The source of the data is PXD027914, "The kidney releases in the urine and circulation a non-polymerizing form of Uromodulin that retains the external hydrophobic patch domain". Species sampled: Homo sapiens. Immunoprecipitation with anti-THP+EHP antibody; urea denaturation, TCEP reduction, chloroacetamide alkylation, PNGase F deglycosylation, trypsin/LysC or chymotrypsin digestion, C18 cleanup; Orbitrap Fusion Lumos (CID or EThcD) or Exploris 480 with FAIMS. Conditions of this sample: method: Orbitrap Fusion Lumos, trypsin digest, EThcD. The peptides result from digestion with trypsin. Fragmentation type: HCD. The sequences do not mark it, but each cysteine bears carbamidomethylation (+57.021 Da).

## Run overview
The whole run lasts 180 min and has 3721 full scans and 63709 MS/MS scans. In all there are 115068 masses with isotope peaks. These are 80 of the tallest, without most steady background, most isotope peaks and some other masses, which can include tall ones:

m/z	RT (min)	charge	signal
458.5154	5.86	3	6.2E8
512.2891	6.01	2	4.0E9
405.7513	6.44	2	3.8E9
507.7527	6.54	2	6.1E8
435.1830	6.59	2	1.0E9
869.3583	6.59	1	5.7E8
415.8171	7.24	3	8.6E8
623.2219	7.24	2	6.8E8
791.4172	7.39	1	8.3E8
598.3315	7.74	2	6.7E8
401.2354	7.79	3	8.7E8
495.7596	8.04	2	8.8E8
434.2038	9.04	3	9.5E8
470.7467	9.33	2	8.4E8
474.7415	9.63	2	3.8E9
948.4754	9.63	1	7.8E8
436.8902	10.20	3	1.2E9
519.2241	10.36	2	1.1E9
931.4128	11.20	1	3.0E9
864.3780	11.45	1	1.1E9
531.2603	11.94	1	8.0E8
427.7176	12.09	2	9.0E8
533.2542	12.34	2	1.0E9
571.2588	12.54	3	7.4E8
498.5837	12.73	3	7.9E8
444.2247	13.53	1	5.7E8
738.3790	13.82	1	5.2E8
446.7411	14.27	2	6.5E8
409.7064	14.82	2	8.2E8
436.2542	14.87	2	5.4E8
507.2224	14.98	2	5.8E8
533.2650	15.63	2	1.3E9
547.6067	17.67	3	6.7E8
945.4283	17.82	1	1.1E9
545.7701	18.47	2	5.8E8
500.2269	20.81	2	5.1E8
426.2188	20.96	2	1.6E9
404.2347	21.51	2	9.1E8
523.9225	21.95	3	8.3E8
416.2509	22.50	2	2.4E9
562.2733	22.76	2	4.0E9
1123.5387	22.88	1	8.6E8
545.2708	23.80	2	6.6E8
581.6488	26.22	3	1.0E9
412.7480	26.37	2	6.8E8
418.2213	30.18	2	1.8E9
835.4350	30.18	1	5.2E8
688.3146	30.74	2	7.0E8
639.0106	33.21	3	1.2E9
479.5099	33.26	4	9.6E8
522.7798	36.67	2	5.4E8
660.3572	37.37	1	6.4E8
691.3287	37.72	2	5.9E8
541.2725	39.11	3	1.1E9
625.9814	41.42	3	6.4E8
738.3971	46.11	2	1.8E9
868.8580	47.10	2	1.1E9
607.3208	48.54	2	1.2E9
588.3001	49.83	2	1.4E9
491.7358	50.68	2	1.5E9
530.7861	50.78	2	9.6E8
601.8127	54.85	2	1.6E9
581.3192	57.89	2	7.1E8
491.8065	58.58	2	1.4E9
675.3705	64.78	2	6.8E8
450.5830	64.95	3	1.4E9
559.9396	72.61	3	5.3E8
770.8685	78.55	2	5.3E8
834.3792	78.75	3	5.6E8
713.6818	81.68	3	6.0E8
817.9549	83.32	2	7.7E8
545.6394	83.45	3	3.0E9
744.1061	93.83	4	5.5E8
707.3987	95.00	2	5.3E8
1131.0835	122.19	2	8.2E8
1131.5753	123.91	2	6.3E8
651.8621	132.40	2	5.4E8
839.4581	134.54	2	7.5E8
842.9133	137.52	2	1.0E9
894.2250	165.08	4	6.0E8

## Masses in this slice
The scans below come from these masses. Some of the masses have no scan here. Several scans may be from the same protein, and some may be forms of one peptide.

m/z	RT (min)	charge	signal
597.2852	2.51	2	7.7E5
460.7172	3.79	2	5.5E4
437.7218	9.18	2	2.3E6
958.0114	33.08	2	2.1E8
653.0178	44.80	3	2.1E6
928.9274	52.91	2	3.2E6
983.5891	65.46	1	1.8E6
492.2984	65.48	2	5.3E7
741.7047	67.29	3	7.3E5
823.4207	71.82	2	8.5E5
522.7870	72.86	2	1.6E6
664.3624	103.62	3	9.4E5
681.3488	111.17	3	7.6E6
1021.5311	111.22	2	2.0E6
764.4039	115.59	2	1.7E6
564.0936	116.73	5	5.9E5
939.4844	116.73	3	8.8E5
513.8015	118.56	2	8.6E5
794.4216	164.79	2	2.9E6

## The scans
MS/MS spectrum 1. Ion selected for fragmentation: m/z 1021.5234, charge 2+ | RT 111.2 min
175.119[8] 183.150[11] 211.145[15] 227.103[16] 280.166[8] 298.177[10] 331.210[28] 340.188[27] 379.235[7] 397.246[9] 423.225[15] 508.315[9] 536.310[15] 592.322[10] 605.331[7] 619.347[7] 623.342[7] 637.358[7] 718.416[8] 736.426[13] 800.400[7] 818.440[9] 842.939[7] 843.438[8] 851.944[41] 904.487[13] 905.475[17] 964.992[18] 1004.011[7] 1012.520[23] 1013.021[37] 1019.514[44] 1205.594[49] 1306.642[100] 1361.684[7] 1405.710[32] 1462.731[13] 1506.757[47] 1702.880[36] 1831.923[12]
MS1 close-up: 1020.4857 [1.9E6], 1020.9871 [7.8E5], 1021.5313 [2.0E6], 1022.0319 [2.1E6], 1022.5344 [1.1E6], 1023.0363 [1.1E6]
Call: ELSLHTNALQDLDGNVFR (prob. 90%)
Protein: Leucine-rich repeat-containing protein 15 (LRRC15, Q8TF66)
Peak assignments:
mz,ion
175.119,y1+
592.322,y5+
800.400,y14++
1012.520,prec-H2O++
1013.021,prec-H2O++ isotope
1361.684,y12+
1462.731,y13+

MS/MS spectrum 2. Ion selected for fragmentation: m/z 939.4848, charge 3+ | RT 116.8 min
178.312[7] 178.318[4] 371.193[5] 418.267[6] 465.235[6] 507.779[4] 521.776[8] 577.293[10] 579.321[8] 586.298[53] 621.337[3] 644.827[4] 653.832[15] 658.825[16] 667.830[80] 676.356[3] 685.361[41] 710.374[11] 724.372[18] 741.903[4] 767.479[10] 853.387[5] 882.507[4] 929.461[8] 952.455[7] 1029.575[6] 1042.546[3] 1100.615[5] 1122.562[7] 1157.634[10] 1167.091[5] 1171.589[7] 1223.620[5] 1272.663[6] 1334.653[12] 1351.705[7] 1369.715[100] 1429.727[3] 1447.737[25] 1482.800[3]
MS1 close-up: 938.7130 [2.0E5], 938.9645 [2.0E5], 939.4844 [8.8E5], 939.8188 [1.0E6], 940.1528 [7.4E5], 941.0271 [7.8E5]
Call: ELQLHGNHLEYIPDGAFDHLVGLTK (prob. 99%)
Protein: Leucine-rich repeat-containing protein 15 (LRRC15, Q8TF66)
Peak assignments:
mz,ion
371.193,b3+
418.267,y4+
465.235,b8++
521.776,b9++
577.293,b10-H2O++
579.321,y11++
586.298,b10++
621.337,b5+
658.825,b11-H2O++
667.830,b11++
676.356,y13-H2O++
685.361,y13++
724.372,b12++
741.903,y14++
767.479,y7+
882.507,y8+
929.461,b8+
1029.575,y9+
1042.546,b9+
1100.615,y10+
1157.634,y11+
1167.091,y21++
1171.589,b10+
1272.663,y12+
1334.653,b11+
1351.705,y13-H2O+
1369.715,y13+
1429.727,b12-H2O+
1447.737,b12+
1482.800,y14+

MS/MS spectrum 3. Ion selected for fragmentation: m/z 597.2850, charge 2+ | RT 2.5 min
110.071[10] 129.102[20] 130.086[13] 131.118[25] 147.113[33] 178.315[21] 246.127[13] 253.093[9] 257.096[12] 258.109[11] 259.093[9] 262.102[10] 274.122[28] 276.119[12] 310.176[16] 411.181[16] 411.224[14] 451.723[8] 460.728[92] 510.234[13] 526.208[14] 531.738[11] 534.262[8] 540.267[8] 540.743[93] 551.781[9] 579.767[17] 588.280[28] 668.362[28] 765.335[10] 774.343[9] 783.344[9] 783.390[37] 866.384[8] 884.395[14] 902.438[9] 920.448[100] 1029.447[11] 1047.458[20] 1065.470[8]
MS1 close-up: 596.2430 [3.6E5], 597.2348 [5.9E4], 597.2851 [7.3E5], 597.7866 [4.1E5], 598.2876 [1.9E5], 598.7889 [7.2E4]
Call: LCHDKETYK (prob. 99%)
Protein: Integral membrane protein 2B (ITM2B, Q9Y287)
Peak assignments:
mz,ion
110.071,imm(H)
129.102,y1-H2O+
130.086,y1-NH3+
147.113,y1+
246.127,a2+
253.093,internal HD
274.122,b2+
310.176,y2+
411.181,b3+
411.224,y3+
451.723,y7-H2O++
460.728,y7++
510.234,internal HDKE
526.208,b4+
531.738,y8-H2O++
540.267,y4+
540.743,y8++
588.280,prec-H2O++
668.362,y5+
765.335,b6-H2O+
783.344,b6+
783.390,y6+
866.384,b7-H2O+
884.395,b7+
902.438,y7-H2O+
920.448,y7+
1029.447,b8-H2O+
1047.458,b8+

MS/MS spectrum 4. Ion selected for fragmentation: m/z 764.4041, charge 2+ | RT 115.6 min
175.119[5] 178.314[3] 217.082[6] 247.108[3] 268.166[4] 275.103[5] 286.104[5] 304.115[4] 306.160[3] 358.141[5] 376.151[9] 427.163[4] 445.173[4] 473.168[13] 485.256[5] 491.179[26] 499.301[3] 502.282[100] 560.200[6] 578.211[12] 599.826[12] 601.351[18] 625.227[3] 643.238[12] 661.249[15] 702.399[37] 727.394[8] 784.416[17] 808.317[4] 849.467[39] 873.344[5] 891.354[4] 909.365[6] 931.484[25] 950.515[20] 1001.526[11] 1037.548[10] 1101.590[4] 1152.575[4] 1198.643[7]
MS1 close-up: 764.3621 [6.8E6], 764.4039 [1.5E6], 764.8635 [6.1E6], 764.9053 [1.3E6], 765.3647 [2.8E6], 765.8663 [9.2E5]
Call: ELSPGIFGPMPNLR (prob. 99%)
Protein: Leucine-rich repeat-containing protein 15 (LRRC15, Q8TF66)
Peak assignments:
mz,ion
175.119,y1+
499.301,y4+
599.826,y11++
727.394,y6+
784.416,y7+
931.484,y8+
1101.590,y10+
1198.643,y11+

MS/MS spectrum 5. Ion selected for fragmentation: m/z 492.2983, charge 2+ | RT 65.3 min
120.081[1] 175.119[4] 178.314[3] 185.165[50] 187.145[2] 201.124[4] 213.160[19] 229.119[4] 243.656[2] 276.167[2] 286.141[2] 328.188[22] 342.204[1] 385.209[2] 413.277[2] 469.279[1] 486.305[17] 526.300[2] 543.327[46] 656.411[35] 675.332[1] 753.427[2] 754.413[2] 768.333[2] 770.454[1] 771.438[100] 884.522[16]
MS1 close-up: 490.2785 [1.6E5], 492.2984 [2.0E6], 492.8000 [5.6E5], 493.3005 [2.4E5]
Call: VLDLGPITR (prob. 99%)
Protein: Pancreatic secretory granule membrane major glycoprotein GP2 (GP2, P55259)
Peak assignments:
mz,ion
175.119,y1+
185.165,a2+
201.124,internal LD-CO
213.160,b2+
229.119,internal LD
243.656,y4++
276.167,y2+
286.141,internal DLG
328.188,b3+
342.204,internal LDL
469.279,y4-NH3+
486.305,y4+
526.300,y5-NH3+
543.327,y5+
656.411,y6+
753.427,y7-H2O+
754.413,y7-NH3+
771.438,y7+
884.522,y8+

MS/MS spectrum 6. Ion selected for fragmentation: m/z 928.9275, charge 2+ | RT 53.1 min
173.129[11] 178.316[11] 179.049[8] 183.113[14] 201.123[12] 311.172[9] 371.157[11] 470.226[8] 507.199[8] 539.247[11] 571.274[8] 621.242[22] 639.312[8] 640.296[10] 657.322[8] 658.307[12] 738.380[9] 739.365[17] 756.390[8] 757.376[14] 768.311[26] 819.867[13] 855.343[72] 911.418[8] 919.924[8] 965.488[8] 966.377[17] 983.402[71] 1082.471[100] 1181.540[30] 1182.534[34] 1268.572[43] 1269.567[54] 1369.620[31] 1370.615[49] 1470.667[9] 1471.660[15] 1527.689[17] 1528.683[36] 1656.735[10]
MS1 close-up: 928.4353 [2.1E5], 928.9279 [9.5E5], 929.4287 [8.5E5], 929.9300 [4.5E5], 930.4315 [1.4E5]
Call: VTQ(deam)GTTSVVQSFNRGDC (prob. 75%)
Peak assignments:
mz,ion
173.129,a2+
179.049,y1+
183.113,b2-H2O+
201.123,b2+
470.226,b5-H2O+
507.199,y4+
571.274,b6-H2O+
621.242,y5+
658.307,b7-H2O+
757.376,b8-H2O+
768.311,y6+
819.867,y15-H2O++
855.343,y7+
919.924,prec-H2O++
966.377,y8-NH3+
983.402,y8+
1082.471,y9+
1181.540,y10+
1182.534,y10+ isotope
1268.572,y11+
1269.567,y11+ isotope
1369.620,y12+
1370.615,y12+ isotope
1470.667,y13+
1471.660,y13+ isotope
1527.689,y14+
1656.735,y15+

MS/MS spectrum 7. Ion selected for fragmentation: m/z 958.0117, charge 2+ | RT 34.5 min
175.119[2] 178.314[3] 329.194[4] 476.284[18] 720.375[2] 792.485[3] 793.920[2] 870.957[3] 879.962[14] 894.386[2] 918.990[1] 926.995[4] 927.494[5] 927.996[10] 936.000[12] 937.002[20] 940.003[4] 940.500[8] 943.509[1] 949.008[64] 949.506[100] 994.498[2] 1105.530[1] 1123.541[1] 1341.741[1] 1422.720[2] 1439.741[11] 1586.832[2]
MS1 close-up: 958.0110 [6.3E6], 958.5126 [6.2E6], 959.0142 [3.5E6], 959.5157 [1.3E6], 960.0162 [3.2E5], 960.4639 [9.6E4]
Call: TARPPLREQQFN(deam)STIR (prob. 90%)
Peak assignments:
mz,ion
175.119,y1+
329.194,b3+
476.284,y4+
720.375,b12++
792.485,b7+
793.920,y13++
870.957,b15++
949.008,prec-H2O++
949.506,prec-NH3++
994.498,y8+
1105.530,y9-H2O+
1123.541,y9+
1422.720,b12-NH3+
1439.741,b12+
1586.832,y13+

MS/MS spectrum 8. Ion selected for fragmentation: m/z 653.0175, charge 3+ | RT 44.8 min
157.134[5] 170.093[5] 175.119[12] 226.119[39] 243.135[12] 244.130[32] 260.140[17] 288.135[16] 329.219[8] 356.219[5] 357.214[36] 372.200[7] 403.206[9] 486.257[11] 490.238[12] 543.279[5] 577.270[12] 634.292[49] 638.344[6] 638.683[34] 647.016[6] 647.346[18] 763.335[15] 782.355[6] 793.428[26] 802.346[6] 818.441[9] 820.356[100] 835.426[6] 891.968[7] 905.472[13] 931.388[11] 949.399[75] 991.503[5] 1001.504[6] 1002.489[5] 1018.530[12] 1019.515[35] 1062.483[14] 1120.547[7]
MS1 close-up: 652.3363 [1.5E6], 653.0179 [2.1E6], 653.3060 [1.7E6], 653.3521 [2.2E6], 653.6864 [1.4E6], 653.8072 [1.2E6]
Call: (carb)-TARPPLREQQFNSTIR (prob. 30%)
Peak assignments:
mz,ion
175.119,y1+
372.200,b3+
647.016,prec-H2O+++
647.346,prec-NH3+++
793.428,y13++
835.426,b14++
891.968,b15++

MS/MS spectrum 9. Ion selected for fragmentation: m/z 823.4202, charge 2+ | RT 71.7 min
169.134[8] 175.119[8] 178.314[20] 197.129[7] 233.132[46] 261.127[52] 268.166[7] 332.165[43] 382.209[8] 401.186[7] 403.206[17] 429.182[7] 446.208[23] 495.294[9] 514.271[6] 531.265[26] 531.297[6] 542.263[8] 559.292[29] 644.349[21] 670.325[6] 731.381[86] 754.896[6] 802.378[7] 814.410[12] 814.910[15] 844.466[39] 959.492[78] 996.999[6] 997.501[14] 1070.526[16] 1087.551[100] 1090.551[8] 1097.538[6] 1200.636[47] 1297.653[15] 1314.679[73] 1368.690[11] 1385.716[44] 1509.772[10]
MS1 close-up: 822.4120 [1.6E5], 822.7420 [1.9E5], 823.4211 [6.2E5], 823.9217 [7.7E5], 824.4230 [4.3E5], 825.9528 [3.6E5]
Call: M(ox)LANLQN(deam)ISLQNNR (prob. 99%)
Protein: Leucine-rich repeat-containing protein 15 (LRRC15, Q8TF66)
Peak assignments:
mz,ion
175.119,y1+
197.129,b2-CH4SO+
233.132,a2+
261.127,b2+
268.166,b3-CH4SO+
332.165,b3+
382.209,b4-CH4SO+
403.206,y3+
429.182,b4-NH3+
446.208,b4+
495.294,b5-CH4SO+
531.265,y4+
531.297,a5+
542.263,b5-NH3+
559.292,b5+
644.349,y5+
670.325,b6-NH3+
731.381,y6+
802.378,b7+
814.410,prec-H2O++
814.910,prec-NH3++
844.466,y7+
959.492,y8+
1070.526,y9-NH3+
1087.551,y9+
1200.636,y10+
1297.653,y11-NH3+
1314.679,y11+
1368.690,y12-NH3+
1385.716,y12+

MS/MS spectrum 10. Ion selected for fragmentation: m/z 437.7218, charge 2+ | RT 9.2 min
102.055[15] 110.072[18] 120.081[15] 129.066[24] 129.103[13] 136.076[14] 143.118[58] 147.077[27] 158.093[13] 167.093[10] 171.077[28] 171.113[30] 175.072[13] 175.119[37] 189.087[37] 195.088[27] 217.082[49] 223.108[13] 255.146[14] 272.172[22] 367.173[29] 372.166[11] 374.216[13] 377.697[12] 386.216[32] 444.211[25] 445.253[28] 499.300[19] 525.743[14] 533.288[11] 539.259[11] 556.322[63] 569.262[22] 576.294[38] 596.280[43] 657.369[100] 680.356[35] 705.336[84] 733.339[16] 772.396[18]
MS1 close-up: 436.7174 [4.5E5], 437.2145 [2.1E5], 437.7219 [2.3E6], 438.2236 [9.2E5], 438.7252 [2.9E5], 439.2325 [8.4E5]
Call: GHFVMQR (prob. 25%)
Protein: Fibulin-7 (FBLN7, Q53RD9), if the peptide is right
Peak assignments:
mz,ion
110.072,imm(H)
120.081,imm(F)
158.093,y1-NH3+
167.093,a2+
175.119,y1+
195.088,b2+
533.288,y4+
680.356,y5+

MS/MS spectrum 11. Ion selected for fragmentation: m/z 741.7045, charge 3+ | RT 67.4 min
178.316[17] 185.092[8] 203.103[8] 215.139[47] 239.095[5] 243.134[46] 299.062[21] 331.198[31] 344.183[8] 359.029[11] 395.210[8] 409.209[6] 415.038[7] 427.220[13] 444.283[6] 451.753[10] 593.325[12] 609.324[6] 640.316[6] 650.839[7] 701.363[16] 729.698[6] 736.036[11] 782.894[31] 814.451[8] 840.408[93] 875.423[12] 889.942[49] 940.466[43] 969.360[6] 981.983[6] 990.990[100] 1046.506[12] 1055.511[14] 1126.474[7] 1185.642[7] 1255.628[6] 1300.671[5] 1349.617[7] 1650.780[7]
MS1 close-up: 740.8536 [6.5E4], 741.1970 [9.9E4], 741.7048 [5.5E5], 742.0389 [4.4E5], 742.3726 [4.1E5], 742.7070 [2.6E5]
Call: LETTVN(deam)YTDSQRPICLPSK (prob. 99%)
Protein: Coagulation factor XI (F11, P03951)
Peak assignments:
mz,ion
185.092,internal PS
203.103,internal TT
215.139,a2+
243.134,b2+
331.198,y3+
344.183,b3+
427.220,b4-H2O+
444.283,y4+
593.325,y10++
650.839,y11++
701.363,y12++
736.036,prec-NH3+++
782.894,y13++
814.451,y7+
840.408,y14++
889.942,y15++
940.466,y16++
981.983,y17-H2O++
990.990,y17++
1046.506,y18-H2O++
1055.511,y18++
1185.642,y10+
1300.671,y11+

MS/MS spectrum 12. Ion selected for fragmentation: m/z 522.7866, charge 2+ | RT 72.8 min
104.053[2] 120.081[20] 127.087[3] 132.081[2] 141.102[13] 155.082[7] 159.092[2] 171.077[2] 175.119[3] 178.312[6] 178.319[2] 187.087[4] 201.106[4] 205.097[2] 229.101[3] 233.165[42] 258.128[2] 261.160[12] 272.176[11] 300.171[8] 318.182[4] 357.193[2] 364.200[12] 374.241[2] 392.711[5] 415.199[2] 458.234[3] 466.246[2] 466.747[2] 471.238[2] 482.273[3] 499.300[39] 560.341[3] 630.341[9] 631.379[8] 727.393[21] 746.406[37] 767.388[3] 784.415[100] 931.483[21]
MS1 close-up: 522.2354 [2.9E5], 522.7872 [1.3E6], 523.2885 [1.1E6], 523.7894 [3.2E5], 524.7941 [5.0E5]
Relative to scan 4, the neutral mass is about 483.23 Da lighter. Recurring here: scan 4's y1+, y4+, y6+, y7+ and y8+.
Call: IFGPMPNLR (prob. 99%)
Protein: Leucine-rich repeat-containing protein 15 (LRRC15, Q8TF66)
Peak assignments:
mz,ion
104.053,imm(M)
120.081,imm(F)
127.087,internal GP-CO
155.082,internal GP
175.119,y1+
201.106,internal PM-CO
205.097,internal FG
229.101,internal PM
233.165,a2+
261.160,b2+
300.171,b3-H2O+
318.182,b3+
364.200,y6++
392.711,y7++
466.246,y8++
466.747,y8++ isotope
482.273,y4-NH3+
499.300,y4+
630.341,y5+
727.393,y6+
767.388,y7-NH3+
784.415,y7+
931.483,y8+

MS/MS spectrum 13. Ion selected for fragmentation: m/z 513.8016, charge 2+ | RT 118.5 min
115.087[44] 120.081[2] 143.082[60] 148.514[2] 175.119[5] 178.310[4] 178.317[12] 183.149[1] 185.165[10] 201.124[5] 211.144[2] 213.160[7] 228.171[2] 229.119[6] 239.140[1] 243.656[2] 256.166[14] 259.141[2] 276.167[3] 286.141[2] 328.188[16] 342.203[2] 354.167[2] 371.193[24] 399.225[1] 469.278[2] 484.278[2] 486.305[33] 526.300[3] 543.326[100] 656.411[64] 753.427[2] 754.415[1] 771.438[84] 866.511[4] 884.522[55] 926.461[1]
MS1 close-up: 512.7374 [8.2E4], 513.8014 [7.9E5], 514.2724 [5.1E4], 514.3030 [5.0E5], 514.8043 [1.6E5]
Against scan 5, the neutral mass is about 43.01 Da heavier. Recurring here: scan 5's y1+, y2+, y4+, y4++, y5+, y6+, y7+ and y8+. Moved by the same mass: scan 5's b2+ to 256.166, b3+ to 371.193.
Call: (carb)-VLDLGPITR (prob. 75%)
Protein: Pancreatic secretory granule membrane major glycoprotein GP2 (GP2, P55259), if the peptide is right
Peak assignments:
mz,ion
115.087,a1+
143.082,b1+
175.119,y1+
183.149,internal PI-CO
201.124,internal LD-CO
211.144,internal PI
228.171,a2+
229.119,internal LD
243.656,y4++
256.166,b2+
259.141,y2-NH3+
276.167,y2+
286.141,internal DLG
342.203,internal LDL
371.193,b3+
399.225,internal LDLG
469.278,y4-NH3+
484.278,b4+
486.305,y4+
526.300,y5-NH3+
543.326,y5+
656.411,y6+
753.427,y7-H2O+
754.415,y7-NH3+
771.438,y7+
866.511,y8-H2O+
884.522,y8+

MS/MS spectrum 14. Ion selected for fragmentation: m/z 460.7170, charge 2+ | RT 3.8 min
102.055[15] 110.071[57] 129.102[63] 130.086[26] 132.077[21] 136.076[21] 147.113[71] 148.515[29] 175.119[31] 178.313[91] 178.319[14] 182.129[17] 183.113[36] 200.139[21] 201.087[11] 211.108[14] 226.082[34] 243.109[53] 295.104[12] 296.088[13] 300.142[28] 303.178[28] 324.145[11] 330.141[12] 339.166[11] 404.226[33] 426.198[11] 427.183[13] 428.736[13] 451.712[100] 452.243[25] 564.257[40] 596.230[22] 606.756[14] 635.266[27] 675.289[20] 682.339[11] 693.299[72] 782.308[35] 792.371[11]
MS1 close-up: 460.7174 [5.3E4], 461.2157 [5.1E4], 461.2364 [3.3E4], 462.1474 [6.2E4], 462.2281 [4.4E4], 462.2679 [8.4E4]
Call: QVECTGAR (prob. 99%)
Protein: Leucine-rich repeat-containing protein 15 (LRRC15, Q8TF66)
Peak assignments:
mz,ion
102.055,imm(E)
175.119,y1+
200.139,a2+
211.108,b2-NH3+
303.178,y3+
339.166,b3-H2O+
404.226,y4+
451.712,prec-H2O++
564.257,y5+
693.299,y6+
792.371,y7+

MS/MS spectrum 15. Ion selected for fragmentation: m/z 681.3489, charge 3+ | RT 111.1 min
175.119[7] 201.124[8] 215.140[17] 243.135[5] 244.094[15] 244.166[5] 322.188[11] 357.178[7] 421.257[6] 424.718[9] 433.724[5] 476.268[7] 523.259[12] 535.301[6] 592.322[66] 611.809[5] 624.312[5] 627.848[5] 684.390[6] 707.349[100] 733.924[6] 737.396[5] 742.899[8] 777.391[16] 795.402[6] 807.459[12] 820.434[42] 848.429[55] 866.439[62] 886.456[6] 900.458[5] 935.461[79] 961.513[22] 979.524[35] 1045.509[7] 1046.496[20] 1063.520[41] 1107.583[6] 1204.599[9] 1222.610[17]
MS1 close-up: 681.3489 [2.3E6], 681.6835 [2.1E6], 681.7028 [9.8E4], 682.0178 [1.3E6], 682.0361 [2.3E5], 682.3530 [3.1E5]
Call: ELSLHTNALQDLDGNVFR (prob. 99%)
Protein: Leucine-rich repeat-containing protein 15 (LRRC15, Q8TF66)
Peak assignments:
mz,ion
175.119,y1+
201.124,internal LS
215.140,a2+
243.135,b2+
244.094,internal QD
322.188,y2+
357.178,internal LQD
421.257,y3+
424.718,b8-H2O++
433.724,b8++
523.259,y9-H2O++
535.301,y4+
592.322,y5+
611.809,b11++
707.349,y6+
777.391,b7-H2O+
795.402,b7+
820.434,y7+
848.429,b8-H2O+
866.439,b8+
900.458,y16++
935.461,y8+
961.513,b9-H2O+
979.524,b9+
1045.509,y9-H2O+
1046.496,y9-NH3+
1063.520,y9+
1107.583,b10+
1204.599,b11-H2O+
1222.610,b11+

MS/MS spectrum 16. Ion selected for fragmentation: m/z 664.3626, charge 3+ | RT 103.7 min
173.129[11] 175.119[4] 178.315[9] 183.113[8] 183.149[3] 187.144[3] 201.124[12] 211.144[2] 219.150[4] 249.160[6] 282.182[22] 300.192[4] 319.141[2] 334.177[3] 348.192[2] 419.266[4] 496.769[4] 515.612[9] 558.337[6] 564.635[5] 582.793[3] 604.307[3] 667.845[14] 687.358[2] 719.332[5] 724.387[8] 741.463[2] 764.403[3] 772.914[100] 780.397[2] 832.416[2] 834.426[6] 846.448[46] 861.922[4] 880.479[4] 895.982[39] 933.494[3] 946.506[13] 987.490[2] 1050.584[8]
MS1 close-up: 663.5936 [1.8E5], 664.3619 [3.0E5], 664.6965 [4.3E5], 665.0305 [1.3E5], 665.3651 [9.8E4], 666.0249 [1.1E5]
Call: VTVFPIGIGDRYDAAQLR (prob. 99%)
Protein: von Willebrand factor (VWF, P04275)
Peak assignments:
mz,ion
173.129,a2+
175.119,y1+
183.113,b2-H2O+
183.149,internal PI-CO
201.124,b2+
211.144,internal PI
282.182,b3-H2O+
300.192,b3+
348.192,internal TVF
496.769,y8++
558.337,y5+
564.635,y15+++
582.793,y10++
667.845,y12++
724.387,y13++
764.403,y14-NH3++
772.914,y14++
846.448,y15++
895.982,y16++
946.506,y17++

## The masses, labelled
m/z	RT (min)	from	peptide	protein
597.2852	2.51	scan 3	LCHDKETYK	ITM2B
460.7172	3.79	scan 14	QVECTGAR	LRRC15
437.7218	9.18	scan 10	GHFVMQR (only a guess)	FBLN7, if the peptide is right
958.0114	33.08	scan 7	TARPPLREQQFN(deam)STIR	-
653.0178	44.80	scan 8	(carb)-TARPPLREQQFNSTIR (only a guess)	-
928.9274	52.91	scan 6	VTQ(deam)GTTSVVQSFNRGDC (uncertain)	-
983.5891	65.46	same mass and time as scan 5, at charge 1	VLDLGPITR	GP2
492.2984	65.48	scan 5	VLDLGPITR	GP2
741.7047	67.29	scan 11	LETTVN(deam)YTDSQRPICLPSK	F11
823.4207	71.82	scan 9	M(ox)LANLQN(deam)ISLQNNR	LRRC15
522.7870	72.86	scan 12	IFGPMPNLR	LRRC15
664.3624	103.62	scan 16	VTVFPIGIGDRYDAAQLR	VWF
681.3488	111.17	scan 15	ELSLHTNALQDLDGNVFR	LRRC15
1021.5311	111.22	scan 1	ELSLHTNALQDLDGNVFR	LRRC15
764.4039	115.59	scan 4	ELSPGIFGPMPNLR	LRRC15
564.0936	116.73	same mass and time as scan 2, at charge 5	ELQLHGNHLEYIPDGAFDHLVGLTK	LRRC15
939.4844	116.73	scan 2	ELQLHGNHLEYIPDGAFDHLVGLTK	LRRC15
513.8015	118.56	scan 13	(carb)-VLDLGPITR (uncertain)	GP2, if the peptide is right
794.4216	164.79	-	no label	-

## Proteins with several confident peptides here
- Scans 1, 2, 4, 9, 12, 14 and 15: 6 peptides of Leucine-rich repeat-containing protein 15 (LRRC15, Q8TF66). These scans cover residues 36-43, 153-177, 283-296 and 345-376 of its 581 residues.